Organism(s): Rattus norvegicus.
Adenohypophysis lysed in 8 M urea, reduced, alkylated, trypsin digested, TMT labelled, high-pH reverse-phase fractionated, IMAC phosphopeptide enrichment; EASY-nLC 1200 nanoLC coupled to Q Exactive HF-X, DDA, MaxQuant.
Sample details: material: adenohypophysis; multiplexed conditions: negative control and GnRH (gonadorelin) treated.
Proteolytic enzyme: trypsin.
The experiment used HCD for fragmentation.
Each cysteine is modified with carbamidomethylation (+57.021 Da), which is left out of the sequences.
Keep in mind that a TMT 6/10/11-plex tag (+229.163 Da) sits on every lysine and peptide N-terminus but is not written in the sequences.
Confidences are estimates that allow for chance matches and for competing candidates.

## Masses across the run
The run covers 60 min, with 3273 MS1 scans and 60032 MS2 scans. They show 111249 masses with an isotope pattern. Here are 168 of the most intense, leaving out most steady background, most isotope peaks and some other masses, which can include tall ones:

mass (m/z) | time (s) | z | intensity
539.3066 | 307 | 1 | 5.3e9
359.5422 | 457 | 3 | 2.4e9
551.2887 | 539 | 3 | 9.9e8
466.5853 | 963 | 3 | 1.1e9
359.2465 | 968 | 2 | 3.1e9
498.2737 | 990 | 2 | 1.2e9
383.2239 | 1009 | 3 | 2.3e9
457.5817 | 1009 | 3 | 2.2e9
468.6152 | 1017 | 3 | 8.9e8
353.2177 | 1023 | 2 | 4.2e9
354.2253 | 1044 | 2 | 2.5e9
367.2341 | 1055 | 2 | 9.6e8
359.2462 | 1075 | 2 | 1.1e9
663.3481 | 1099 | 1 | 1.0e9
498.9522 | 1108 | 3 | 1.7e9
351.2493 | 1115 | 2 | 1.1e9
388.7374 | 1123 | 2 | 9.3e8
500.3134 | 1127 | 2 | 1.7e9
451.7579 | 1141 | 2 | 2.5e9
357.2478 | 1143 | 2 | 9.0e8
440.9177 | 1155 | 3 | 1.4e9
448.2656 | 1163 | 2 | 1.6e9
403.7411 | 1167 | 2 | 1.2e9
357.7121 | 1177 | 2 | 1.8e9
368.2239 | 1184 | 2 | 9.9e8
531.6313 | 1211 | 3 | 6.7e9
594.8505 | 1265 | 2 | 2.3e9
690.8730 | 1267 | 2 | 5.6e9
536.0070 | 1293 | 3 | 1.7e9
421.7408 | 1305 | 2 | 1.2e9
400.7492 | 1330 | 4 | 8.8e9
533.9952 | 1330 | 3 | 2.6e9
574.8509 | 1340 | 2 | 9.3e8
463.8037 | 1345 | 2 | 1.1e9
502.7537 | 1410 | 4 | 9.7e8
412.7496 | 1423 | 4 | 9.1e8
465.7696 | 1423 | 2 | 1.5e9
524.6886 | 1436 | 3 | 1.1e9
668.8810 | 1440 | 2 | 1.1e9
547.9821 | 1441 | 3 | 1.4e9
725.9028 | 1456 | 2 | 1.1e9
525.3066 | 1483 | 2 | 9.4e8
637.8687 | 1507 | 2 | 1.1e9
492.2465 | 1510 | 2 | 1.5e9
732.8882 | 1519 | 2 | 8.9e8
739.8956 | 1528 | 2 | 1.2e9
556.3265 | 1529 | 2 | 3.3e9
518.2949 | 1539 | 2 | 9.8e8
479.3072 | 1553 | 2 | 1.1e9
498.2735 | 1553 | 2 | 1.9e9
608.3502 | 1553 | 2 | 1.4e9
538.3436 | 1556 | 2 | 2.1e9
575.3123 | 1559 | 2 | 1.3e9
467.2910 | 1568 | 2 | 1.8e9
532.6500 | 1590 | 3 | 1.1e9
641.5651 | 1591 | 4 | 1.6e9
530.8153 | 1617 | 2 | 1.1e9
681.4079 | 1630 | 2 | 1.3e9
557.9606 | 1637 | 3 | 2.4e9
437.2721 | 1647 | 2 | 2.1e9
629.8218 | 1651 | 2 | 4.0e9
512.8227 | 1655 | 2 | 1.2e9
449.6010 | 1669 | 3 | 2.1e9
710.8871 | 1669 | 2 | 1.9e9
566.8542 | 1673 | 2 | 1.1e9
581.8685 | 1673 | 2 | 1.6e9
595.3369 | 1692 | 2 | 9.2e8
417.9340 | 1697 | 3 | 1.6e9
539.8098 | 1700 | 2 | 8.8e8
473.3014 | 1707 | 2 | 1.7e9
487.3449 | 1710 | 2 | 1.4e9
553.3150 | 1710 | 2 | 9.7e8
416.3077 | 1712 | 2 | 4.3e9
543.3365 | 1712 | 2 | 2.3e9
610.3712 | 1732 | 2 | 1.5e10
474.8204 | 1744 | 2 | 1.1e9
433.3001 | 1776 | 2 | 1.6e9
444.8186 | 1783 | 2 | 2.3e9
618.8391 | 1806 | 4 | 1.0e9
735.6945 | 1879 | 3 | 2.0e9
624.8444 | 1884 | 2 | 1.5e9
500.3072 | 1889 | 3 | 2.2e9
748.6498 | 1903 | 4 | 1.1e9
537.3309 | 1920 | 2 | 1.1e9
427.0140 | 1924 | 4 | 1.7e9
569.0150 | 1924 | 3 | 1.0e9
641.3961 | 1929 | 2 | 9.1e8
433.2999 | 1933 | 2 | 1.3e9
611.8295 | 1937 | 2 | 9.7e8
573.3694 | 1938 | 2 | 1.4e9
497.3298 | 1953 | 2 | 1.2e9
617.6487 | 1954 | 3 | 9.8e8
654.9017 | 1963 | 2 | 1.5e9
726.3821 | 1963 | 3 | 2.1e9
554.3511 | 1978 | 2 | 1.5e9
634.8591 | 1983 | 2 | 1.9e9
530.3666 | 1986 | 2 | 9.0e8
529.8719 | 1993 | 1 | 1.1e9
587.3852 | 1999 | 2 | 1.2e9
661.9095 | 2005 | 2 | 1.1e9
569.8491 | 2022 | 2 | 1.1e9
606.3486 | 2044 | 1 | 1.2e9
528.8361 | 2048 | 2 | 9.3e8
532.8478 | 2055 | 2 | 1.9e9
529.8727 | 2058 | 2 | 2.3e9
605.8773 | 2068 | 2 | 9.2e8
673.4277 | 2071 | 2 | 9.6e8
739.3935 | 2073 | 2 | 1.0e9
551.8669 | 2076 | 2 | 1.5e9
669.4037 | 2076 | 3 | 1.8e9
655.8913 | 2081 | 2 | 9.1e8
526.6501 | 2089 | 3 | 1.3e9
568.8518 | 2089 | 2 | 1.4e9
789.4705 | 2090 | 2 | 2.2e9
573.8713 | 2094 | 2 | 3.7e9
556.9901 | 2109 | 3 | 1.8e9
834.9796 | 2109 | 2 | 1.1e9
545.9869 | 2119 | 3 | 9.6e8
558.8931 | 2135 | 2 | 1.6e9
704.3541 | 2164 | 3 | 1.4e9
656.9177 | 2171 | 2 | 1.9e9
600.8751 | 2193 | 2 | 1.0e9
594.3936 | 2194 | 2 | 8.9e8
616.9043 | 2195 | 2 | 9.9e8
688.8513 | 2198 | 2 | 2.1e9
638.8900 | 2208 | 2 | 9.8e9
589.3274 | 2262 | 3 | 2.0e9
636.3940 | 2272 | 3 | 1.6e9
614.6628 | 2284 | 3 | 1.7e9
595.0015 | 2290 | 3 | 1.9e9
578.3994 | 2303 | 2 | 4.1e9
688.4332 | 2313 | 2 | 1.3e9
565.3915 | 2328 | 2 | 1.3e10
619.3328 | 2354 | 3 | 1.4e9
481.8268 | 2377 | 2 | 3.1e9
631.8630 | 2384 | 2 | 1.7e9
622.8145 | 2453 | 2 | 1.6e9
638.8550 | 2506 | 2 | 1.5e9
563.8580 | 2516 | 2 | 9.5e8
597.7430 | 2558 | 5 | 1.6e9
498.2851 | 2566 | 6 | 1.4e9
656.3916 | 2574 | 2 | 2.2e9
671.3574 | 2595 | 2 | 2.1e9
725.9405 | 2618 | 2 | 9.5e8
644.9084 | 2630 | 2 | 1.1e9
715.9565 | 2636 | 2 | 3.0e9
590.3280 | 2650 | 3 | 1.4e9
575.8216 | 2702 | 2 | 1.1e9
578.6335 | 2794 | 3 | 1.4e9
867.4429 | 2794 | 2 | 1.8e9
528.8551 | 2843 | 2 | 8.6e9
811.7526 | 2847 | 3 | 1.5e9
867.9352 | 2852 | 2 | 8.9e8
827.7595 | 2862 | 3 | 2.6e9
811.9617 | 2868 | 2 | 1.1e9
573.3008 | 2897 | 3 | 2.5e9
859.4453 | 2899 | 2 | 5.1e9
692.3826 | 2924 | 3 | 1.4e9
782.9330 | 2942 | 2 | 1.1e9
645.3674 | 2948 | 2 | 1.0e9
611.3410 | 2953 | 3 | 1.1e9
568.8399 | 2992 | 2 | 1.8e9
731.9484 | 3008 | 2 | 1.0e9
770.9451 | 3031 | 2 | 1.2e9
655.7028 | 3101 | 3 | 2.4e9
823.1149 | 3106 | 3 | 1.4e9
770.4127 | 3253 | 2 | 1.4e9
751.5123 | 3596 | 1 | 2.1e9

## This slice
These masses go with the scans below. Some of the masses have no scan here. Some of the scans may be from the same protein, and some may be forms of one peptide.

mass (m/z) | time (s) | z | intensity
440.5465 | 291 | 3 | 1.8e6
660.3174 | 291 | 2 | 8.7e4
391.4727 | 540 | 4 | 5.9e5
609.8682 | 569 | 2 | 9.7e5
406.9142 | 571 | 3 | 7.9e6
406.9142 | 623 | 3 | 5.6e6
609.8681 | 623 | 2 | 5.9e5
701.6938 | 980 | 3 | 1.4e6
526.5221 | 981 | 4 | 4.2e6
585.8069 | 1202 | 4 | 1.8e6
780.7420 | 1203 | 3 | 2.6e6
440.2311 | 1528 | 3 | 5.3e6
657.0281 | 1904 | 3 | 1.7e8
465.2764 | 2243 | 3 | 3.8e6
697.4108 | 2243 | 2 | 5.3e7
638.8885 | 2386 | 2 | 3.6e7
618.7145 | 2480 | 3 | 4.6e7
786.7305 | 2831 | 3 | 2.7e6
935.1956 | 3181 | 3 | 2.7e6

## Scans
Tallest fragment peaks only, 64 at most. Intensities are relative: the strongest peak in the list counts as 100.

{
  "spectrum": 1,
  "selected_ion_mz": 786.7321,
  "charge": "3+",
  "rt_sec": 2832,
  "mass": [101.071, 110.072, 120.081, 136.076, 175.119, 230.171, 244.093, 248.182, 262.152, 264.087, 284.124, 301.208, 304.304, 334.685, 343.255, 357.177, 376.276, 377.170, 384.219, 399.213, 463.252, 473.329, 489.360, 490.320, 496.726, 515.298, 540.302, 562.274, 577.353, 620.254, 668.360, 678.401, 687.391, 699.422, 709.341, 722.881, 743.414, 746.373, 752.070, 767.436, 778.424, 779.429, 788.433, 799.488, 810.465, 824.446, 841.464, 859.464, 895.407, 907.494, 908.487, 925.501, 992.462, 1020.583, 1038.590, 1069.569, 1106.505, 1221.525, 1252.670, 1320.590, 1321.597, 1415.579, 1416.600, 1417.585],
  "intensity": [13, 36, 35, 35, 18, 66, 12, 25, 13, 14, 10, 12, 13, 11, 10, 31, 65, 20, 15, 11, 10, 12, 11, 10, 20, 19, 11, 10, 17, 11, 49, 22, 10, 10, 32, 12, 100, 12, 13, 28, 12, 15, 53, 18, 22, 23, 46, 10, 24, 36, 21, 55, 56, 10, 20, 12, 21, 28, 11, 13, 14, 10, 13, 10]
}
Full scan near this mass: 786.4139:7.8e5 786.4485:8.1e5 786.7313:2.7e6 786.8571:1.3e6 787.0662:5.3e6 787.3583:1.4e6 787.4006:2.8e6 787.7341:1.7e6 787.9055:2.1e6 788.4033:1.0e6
Top candidate: YFQVGTIVDNPADFYHSR - very high
From: Deoxynucleotidyltransferase, terminal, interacting protein 2 (Dnttip2, D3ZHM7)
Explained peaks: 175.119 y1+ | 262.152 y2+ | 399.213 y3+ | 562.274 y4+ | 709.341 y5+ | 895.407 y7+ | 992.462 y8+ | 496.726 y8++ | 1106.505 y9+ | 1221.525 y10+ | 1320.590 y11+ | 540.302 b2+ | 668.360 b3+ | 767.436 b4+ | 824.446 b5+ | 925.501 b6+ | 1038.590 b7+ | 1252.670 b9+ | 907.494 b6-H2O+ | 1020.583 b7-H2O+ | 284.124 PAD internal | 101.071 imm(Q) | 110.072 imm(H) | 120.081 imm(F) | 136.076 imm(Y) | 230.171 intact tag | 1321.597 y11+ isotope

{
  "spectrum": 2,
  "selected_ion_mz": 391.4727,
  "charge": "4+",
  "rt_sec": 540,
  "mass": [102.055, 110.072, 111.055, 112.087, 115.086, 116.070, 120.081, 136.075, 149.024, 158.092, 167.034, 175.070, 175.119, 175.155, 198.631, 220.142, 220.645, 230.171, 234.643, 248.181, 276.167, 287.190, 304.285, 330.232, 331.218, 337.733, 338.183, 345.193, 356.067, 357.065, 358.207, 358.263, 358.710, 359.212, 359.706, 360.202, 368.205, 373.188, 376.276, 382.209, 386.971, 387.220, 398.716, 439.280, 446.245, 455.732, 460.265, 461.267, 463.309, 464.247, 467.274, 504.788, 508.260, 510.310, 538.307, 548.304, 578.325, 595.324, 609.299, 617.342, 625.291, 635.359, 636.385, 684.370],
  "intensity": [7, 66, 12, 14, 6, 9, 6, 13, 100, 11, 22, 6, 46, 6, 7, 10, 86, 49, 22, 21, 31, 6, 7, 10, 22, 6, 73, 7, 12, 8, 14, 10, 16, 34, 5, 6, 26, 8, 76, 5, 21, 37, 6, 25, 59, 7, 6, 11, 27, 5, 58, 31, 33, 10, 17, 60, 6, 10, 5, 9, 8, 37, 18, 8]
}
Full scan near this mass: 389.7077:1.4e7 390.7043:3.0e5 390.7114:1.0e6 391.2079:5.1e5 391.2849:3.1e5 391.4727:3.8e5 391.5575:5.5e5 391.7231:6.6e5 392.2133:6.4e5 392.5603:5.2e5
Top candidate: THSSERPYK - very high
From: a variant or close relative of Zinc finger protein 37 (Zfp37, O88553)
Explained peaks: 376.276 y1+ | 504.788 y6++ | 548.304 y7++ | 331.218 b1+ | 234.643 b2++ | 464.247 b6++ | 358.263 y1-H2O+ | 455.732 b6-NH3++ | 386.971 precursor-H2O++++ | 387.220 precursor-NH3++++ | 102.055 imm(E) | 110.072 imm(H) | 112.087 imm(R-NH3) | 136.075 imm(Y) | 230.171 intact tag

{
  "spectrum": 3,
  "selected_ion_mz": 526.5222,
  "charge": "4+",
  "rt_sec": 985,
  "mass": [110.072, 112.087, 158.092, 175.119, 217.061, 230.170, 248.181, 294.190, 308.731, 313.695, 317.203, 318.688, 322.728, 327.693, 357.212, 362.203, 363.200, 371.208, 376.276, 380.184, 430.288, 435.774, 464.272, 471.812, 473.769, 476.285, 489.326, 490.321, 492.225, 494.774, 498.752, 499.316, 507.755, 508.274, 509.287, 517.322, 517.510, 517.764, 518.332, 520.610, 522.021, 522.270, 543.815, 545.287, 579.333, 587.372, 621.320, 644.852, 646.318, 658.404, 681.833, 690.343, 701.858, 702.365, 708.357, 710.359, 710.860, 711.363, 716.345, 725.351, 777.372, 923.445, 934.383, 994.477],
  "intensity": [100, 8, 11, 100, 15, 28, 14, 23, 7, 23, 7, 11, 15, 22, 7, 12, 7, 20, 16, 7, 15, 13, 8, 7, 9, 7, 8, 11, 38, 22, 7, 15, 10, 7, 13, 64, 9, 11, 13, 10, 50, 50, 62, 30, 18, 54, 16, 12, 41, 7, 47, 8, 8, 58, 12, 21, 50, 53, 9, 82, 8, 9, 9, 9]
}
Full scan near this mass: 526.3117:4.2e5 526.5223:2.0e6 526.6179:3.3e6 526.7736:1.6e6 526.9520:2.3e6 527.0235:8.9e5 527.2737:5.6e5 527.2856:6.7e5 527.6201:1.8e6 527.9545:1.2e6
Top candidate: SLSHSASDVNRDEISTR - very high
From: Zinc finger protein 37 (Zfp37, O88553)
Explained peaks: 175.119 y1+ | 363.200 y3+ | 476.285 y4+ | 545.287 y9++ | 646.318 y11++ | 681.833 y12++ | 725.351 y13++ | 317.203 b1+ | 430.288 b2+ | 517.322 b3+ | 327.693 b4++ | 371.208 b5++ | 507.755 b8++ | 158.092 y1-NH3+ | 716.345 y13-H2O++ | 318.688 b4-H2O++ | 362.203 b5-H2O++ | 498.752 b8-H2O++ | 489.326 a3+ | 522.021 precursor-H2O++++ | 522.270 precursor-NH3++++ | 110.072 imm(H) | 112.087 imm(R-NH3) | 230.170 intact tag

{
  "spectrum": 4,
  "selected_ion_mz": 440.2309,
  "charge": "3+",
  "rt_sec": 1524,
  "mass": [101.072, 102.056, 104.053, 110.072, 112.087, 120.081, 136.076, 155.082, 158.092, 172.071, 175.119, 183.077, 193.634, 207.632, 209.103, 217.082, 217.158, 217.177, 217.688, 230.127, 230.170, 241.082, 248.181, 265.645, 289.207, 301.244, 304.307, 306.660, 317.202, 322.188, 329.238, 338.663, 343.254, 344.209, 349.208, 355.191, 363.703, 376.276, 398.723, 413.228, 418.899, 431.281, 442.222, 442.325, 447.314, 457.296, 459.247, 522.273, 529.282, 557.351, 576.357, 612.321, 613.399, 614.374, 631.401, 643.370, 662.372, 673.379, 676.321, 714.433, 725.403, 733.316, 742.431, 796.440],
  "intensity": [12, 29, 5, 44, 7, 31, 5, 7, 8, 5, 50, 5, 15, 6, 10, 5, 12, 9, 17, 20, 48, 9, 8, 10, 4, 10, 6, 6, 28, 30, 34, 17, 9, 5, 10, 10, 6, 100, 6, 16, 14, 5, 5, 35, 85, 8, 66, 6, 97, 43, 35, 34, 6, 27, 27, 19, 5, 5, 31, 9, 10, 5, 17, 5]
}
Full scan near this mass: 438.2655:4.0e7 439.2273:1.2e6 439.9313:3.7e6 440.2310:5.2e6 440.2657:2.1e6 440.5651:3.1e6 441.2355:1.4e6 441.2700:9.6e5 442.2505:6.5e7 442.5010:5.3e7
Top candidate: SPDM[+15.9949]LAHFR - very high
From: AP-1 complex subunit gamma (Ap1g1, A0A8I5Y697)
Explained peaks: 175.119 y1+ | 322.188 y2+ | 459.247 y3+ | 230.127 y3++ | 265.645 y4++ | 643.370 y5+ | 317.202 b1+ | 529.282 b3+ | 676.321 b4+ | 158.092 y1-NH3+ | 442.222 y3-NH3+ | 612.321 b4-CH4SO+ | 725.403 b5-CH4SO+ | 796.440 b6-CH4SO+ | 289.207 a1+ | 418.899 precursor-CH4SO+++ | 104.053 imm(M) | 110.072 imm(H) | 112.087 imm(R-NH3) | 120.081 imm(F) | 230.170 intact tag

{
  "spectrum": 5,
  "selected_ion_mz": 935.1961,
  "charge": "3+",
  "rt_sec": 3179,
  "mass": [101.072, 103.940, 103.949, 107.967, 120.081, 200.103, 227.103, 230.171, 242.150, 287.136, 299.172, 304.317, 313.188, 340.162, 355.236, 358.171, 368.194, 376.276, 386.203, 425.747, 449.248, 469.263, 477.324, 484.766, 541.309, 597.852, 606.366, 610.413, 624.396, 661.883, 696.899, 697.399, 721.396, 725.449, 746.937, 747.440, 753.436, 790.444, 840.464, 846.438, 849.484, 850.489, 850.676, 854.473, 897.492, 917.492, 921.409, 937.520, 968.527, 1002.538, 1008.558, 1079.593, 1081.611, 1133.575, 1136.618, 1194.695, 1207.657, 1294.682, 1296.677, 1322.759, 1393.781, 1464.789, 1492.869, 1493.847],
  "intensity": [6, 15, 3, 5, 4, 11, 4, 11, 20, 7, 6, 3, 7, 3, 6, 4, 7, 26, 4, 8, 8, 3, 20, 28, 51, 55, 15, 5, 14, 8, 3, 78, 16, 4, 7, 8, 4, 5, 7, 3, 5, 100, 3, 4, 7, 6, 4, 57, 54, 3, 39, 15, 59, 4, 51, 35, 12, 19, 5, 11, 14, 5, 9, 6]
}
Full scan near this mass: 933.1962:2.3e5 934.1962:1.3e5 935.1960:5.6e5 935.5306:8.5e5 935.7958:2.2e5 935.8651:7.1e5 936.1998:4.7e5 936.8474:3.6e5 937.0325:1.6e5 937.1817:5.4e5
Top candidate: not identified

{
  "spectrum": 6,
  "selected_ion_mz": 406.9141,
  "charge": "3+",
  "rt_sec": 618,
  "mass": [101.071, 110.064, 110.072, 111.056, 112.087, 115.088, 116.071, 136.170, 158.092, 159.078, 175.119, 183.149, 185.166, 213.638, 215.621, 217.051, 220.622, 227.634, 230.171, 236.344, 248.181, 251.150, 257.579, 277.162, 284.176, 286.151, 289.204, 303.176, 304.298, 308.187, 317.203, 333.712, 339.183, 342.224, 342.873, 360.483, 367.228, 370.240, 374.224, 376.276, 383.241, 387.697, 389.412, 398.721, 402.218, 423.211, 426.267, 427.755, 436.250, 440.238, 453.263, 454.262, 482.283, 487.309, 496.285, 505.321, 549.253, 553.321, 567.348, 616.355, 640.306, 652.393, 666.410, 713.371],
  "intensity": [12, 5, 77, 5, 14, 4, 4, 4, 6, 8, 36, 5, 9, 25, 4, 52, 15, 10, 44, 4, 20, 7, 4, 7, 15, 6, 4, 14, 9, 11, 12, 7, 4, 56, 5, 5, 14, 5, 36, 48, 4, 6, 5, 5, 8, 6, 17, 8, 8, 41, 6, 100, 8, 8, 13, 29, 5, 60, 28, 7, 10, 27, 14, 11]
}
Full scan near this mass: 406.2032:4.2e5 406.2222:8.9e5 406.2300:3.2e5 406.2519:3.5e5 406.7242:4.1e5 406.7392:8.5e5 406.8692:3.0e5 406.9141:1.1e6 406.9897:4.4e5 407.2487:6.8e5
Top candidate: SHLVIHQR - very high
From: Zinc finger protein 37 (Zfp37, O88553)
Explained peaks: 175.119 y1+ | 303.176 y2+ | 440.238 y3+ | 220.622 y3++ | 553.321 y4+ | 277.162 y4++ | 652.393 y5+ | 383.241 y6++ | 317.203 b1+ | 454.262 b2+ | 227.634 b2++ | 567.348 b3+ | 284.176 b3++ | 666.410 b4+ | 333.712 b4++ | 158.092 y1-NH3+ | 286.151 y2-NH3+ | 423.211 y3-NH3+ | 436.250 b2-H2O+ | 289.204 a1+ | 426.267 a2+ | 251.150 HL internal | 101.071 imm(Q) | 110.072 imm(H) | 112.087 imm(R-NH3) | 230.171 intact tag

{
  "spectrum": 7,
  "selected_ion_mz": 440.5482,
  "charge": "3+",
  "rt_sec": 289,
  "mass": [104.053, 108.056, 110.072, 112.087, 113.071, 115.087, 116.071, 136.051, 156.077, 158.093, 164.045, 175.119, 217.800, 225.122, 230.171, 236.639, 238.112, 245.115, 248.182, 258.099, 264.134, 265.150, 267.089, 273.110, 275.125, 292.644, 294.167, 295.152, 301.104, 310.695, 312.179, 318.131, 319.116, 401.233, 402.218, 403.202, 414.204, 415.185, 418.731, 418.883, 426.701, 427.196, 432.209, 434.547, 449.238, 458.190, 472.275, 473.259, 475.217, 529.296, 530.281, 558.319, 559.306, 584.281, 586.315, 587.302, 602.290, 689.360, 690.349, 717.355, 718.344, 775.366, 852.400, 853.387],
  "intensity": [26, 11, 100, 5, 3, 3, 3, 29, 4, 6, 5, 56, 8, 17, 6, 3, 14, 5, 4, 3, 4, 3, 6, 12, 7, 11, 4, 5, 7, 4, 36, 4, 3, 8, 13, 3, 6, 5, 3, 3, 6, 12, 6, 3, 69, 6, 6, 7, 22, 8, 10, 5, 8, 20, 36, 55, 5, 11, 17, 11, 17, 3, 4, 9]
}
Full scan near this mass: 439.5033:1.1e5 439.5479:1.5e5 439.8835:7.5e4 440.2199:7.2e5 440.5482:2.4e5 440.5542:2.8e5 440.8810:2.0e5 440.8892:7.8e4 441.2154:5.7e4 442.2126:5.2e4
Top candidate: GN[+0.9840]AGGMH[+15.9949]HHR - very high
From: Large ribosomal subunit protein uL15 (Rpl27a, P18445)
Explained peaks: 175.119 y1+ | 312.179 y2+ | 449.238 y3+ | 225.122 y3++ | 602.290 y4+ | 402.218 b2+ | 473.259 b3+ | 530.281 b4+ | 587.302 b5+ | 718.344 b6+ | 158.093 y1-NH3+ | 294.167 y2-H2O+ | 295.152 y2-NH3+ | 432.209 y3-NH3+ | 584.281 y4-H2O+ | 853.387 b7-H2O+ | 427.196 b7-H2O++ | 559.306 a5+ | 690.349 a6+ | 434.547 precursor-H2O+++ | 275.125 HH internal | 104.053 imm(M) | 110.072 imm(H) | 112.087 imm(R-NH3) | 230.171 intact tag

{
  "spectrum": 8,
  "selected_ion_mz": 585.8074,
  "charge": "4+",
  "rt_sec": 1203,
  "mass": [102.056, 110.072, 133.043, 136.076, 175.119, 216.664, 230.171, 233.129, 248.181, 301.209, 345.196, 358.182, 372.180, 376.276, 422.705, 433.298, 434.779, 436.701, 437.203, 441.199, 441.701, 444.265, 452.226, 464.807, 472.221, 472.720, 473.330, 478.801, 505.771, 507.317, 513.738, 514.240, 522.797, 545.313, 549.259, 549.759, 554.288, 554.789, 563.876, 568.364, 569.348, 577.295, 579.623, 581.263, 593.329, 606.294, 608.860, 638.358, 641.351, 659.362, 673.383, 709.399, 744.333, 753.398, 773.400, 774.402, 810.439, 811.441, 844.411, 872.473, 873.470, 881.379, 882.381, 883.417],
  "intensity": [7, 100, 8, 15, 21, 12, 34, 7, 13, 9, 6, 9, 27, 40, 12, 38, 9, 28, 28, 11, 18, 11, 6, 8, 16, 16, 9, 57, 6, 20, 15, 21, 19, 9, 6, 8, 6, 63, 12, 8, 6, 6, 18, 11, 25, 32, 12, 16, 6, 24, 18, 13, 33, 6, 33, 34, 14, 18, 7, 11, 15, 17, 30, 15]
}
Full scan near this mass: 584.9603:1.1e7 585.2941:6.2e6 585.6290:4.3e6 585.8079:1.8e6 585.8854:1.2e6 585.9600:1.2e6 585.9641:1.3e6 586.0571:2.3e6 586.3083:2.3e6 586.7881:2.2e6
Top candidate: APGSGKPYECNQCGK - very high
From: Zinc finger protein 37 (Zfp37, O88553)
Explained peaks: 376.276 y1+ | 433.298 y2+ | 593.329 y3+ | 301.209 b1+ | 478.801 b6++ | 608.860 b8++ | 673.383 b9++ | 753.398 b10++ | 102.056 imm(E) | 133.043 imm(C(cam)) | 136.076 imm(Y) | 230.171 intact tag
Looks chimeric with: DVTNNVHYENYR (3+, m/z 584.96): 175.119 y1+ | 444.265 b2+ | 452.226 y3+ | 545.313 b3+ | 659.362 b4+ | 744.333 y5+ | 773.400 b5+ | 872.473 b6+

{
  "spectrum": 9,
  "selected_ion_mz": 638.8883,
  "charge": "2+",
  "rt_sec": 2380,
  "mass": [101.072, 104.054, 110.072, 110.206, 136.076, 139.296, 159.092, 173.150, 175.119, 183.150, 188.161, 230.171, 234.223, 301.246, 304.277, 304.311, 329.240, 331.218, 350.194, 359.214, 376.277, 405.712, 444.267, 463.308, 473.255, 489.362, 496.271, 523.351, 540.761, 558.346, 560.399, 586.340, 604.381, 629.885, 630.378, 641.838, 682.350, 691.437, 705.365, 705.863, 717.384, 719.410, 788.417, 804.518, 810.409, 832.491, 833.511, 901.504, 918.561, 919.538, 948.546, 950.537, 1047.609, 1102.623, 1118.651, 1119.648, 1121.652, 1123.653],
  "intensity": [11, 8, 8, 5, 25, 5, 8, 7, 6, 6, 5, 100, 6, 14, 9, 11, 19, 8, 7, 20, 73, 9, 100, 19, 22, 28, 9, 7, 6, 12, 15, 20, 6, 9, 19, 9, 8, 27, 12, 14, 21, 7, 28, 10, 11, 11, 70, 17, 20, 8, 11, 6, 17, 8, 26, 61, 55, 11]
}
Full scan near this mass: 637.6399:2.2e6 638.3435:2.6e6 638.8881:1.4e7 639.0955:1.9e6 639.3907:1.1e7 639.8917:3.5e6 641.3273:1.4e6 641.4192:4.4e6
Top candidate: ENLMALK - very high
From: Palmitoyl-protein thioesterase 1 (Ppt1, P45479)
Explained peaks: 376.277 y1+ | 489.362 y2+ | 560.399 y3+ | 691.437 y4+ | 804.518 y5+ | 918.561 y6+ | 359.214 b1+ | 473.255 b2+ | 586.340 b3+ | 717.384 b4+ | 788.417 b5+ | 901.504 b6+ | 331.218 a1+ | 558.346 a3+ | 629.885 precursor-H2O++ | 630.378 precursor-NH3++ | 104.054 imm(M) | 230.171 intact tag

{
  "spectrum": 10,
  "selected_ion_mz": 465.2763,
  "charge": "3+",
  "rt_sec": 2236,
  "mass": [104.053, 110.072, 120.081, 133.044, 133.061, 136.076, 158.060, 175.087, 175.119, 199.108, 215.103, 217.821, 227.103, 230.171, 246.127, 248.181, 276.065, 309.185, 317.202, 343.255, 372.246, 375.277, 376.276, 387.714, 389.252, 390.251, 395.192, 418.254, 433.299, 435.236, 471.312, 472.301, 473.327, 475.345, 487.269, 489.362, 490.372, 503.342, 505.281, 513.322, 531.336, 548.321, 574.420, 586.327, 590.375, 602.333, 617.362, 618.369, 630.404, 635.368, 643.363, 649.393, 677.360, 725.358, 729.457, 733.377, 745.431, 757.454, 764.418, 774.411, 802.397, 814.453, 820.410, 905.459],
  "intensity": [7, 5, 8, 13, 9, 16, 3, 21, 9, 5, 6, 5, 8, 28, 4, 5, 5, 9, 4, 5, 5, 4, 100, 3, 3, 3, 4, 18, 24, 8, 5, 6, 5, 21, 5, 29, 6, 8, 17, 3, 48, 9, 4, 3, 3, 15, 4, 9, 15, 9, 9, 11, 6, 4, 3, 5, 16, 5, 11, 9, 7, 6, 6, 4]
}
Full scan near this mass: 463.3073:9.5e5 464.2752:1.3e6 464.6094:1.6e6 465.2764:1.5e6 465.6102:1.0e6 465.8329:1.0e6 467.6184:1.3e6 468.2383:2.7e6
Top candidate: STIVDCLK - very high
From: AP-1 complex subunit gamma (Ap1g1, A0A8I5Y697)
Explained peaks: 376.276 y1+ | 489.362 y2+ | 649.393 y3+ | 764.418 y4+ | 317.202 b1+ | 418.254 b2+ | 531.336 b3+ | 630.404 b4+ | 745.431 b5+ | 905.459 b6+ | 513.322 b3-H2O+ | 390.251 a2+ | 503.342 a3+ | 133.044 imm(C(cam)) | 230.171 intact tag
Looks chimeric with: SSTLPELPYR (3+, m/z 464.60): 175.119 y1+ | 435.236 y3+ | 505.281 b3+ | 548.321 y4+ | 618.369 b4+ | 677.360 y5+ | 774.411 y6+

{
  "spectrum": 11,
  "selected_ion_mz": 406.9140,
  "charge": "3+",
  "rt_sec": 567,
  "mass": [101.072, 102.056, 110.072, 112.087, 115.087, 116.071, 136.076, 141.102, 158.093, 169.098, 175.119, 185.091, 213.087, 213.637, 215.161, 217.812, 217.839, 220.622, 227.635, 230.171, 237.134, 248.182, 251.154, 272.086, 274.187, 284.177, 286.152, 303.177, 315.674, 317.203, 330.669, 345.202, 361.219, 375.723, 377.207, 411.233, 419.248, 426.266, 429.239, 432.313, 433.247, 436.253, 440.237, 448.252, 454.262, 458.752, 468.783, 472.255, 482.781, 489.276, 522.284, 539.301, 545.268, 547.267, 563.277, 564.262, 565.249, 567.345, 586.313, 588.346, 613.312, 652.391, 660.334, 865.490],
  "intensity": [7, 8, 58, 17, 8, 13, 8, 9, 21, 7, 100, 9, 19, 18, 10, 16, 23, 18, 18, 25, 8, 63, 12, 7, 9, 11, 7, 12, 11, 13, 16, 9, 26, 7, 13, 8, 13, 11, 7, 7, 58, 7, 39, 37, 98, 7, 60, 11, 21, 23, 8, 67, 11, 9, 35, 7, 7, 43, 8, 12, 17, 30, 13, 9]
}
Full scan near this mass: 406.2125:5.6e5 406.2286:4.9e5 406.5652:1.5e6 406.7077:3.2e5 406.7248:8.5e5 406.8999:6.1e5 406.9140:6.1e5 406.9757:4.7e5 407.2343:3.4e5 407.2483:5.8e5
Top candidate: SHLIVHQR - very high
From: Zinc finger protein 37 (Zfp37, O88553)
Explained peaks: 175.119 y1+ | 303.177 y2+ | 440.237 y3+ | 220.622 y3++ | 539.301 y4+ | 652.391 y5+ | 317.203 b1+ | 454.262 b2+ | 227.635 b2++ | 567.345 b3+ | 284.177 b3++ | 158.093 y1-NH3+ | 286.152 y2-NH3+ | 522.284 y4-NH3+ | 436.253 b2-H2O+ | 426.266 a2+ | 237.134 VH internal | 101.072 imm(Q) | 110.072 imm(H) | 112.087 imm(R-NH3) | 230.171 intact tag

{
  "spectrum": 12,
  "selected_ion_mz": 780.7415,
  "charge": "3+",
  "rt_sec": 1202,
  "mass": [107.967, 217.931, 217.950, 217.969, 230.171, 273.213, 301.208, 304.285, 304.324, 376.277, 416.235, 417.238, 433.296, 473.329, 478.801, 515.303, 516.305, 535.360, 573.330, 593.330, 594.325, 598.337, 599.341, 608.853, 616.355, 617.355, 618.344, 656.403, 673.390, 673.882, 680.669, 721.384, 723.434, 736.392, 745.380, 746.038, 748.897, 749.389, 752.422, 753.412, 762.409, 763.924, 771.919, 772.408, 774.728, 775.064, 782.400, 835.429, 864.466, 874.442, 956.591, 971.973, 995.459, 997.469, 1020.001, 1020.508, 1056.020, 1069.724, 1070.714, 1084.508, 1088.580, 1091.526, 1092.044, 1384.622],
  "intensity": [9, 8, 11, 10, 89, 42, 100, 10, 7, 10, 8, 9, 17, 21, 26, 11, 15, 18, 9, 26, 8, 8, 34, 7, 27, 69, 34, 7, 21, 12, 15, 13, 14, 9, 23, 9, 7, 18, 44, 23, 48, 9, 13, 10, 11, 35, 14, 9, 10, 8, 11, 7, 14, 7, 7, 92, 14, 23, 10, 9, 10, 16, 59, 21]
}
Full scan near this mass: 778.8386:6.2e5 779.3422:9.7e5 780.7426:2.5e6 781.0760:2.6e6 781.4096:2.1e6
The same neutral mass as scan 8, at another charge and at about the same time. Shared peaks include that scan's b1+, b6++, b8++, b9++, y1+, y2+ and y3+.
Top candidate: APGSGKPYECNQCGK - very high
From: Zinc finger protein 37 (Zfp37, O88553)
Explained peaks: 376.277 y1+ | 433.296 y2+ | 593.330 y3+ | 721.384 y4+ | 835.429 y5+ | 995.459 y6+ | 1384.622 y9+ | 971.973 y13++ | 1020.508 y14++ | 680.669 y14+++ | 301.208 b1+ | 599.341 b5+ | 956.591 b6+ | 478.801 b6++ | 608.853 b8++ | 673.390 b9++ | 874.442 b12++ | 273.213 a1+ | 774.728 precursor-H2O+++ | 775.064 precursor-NH3+++ | 230.171 intact tag

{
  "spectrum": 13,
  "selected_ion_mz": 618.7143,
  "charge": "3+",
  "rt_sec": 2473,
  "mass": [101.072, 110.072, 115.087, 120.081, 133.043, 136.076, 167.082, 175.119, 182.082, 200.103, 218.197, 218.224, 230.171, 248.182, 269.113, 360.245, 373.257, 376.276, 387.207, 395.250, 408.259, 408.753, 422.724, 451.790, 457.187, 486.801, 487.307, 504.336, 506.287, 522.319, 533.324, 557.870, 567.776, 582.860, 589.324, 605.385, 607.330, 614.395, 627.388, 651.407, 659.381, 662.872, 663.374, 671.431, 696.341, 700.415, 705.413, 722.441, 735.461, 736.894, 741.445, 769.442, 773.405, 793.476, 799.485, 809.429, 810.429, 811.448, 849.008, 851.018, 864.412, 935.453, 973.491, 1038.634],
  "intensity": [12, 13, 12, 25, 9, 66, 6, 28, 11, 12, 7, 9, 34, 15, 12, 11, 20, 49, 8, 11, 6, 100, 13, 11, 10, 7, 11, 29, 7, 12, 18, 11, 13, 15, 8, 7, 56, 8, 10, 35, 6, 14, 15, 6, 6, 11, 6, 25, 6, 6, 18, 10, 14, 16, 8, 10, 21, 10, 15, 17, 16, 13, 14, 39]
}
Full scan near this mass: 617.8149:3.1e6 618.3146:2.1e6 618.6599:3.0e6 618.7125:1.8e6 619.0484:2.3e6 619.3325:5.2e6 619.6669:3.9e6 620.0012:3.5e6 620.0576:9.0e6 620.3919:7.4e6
Top candidate: NKN[+0.9840]GVAPIIDVVR - high
From: Large ribosomal subunit protein uL15 (Rpl27a, P18445)
Explained peaks: 175.119 y1+ | 373.257 y3+ | 1038.634 y10+ | 408.753 b3++ | 486.801 b5++ | 522.319 b6++ | 627.388 b8++ | 741.445 b10++ | 230.171 intact tag

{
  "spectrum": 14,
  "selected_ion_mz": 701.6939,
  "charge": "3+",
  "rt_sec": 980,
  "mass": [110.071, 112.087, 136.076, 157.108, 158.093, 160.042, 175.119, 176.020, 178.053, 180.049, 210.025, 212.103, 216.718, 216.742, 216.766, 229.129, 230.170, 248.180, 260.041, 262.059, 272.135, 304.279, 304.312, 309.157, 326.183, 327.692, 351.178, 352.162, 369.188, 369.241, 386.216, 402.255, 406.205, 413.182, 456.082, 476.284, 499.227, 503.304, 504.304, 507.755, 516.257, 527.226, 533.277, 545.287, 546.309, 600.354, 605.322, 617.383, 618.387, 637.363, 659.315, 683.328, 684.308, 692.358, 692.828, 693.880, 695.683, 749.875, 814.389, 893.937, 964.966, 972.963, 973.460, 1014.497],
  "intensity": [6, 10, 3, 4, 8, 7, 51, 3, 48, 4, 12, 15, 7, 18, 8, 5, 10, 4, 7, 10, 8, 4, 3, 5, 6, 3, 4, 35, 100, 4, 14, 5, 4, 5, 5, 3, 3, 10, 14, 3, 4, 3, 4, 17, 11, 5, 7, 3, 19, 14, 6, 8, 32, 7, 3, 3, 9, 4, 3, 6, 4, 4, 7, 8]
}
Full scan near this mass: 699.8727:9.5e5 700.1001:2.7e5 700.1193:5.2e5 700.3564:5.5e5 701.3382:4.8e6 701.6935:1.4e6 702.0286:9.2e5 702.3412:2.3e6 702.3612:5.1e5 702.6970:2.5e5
The same neutral mass as scan 3, at another charge and at about the same time. Shared peaks include scan 3's b4++, b8++, y1+, y4+ and y9++.
Top candidate: SLSHSASDVNRDEISTR - high
From: Zinc finger protein 37 (Zfp37, O88553)
Explained peaks: 175.119 y1+ | 476.284 y4+ | 605.322 y5+ | 545.287 y9++ | 893.937 y16++ | 327.692 b4++ | 1014.497 b8+ | 507.755 b8++ | 692.358 b11++ | 749.875 b12++ | 814.389 b13++ | 964.966 b16++ | 157.108 y1-H2O+ | 158.093 y1-NH3+ | 352.162 y6-NH3++ | 973.460 y8-NH3+ | 695.683 precursor-H2O+++ | 110.071 imm(H) | 112.087 imm(R-NH3) | 230.170 intact tag

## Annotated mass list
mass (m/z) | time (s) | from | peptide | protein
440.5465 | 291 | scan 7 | GN[+0.9840]AGGMH[+15.9949]HHR | Rpl27a
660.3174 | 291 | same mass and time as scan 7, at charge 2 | GN[+0.9840]AGGMH[+15.9949]HHR | Rpl27a
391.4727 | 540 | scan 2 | THSSERPYK | a variant or close relative of Zfp37
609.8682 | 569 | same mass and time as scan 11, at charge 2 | SHLIVHQR | Zfp37
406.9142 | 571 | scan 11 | SHLIVHQR | Zfp37
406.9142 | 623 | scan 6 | SHLVIHQR | Zfp37
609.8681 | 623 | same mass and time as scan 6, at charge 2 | SHLVIHQR | Zfp37
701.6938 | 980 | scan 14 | SLSHSASDVNRDEISTR | Zfp37
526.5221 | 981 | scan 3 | SLSHSASDVNRDEISTR | Zfp37
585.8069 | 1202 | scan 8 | APGSGKPYECNQCGK | Zfp37
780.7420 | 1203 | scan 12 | APGSGKPYECNQCGK | Zfp37
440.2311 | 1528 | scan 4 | SPDM[+15.9949]LAHFR | Ap1g1
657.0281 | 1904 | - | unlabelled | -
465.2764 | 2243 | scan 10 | STIVDCLK | Ap1g1
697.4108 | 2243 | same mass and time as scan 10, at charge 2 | STIVDCLK | Ap1g1
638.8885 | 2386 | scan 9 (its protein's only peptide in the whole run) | ENLMALK | Ppt1 (rests on one peptide)
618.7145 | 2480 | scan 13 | NKN[+0.9840]GVAPIIDVVR | Rpl27a
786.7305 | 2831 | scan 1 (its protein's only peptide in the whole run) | YFQVGTIVDNPADFYHSR | Dnttip2 (rests on one peptide)
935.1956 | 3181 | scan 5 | unlabelled | -

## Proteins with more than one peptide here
- Scans 2, 3, 6, 8, 11, 12 and 14: 5 peptides of Zinc finger protein 37 (Zfp37, O88553) or of its close relatives.
- Scans 4 and 10: 2 peptides of AP-1 complex subunit gamma (Ap1g1, A0A8I5Y697). These scans cover residues 233-241 and 376-383 of its 850 residues.
- Scans 7 and 13: 2 peptides of Large ribosomal subunit protein uL15 (Rpl27a, P18445). These scans cover residues 33-42 and 93-105 of its 148 residues.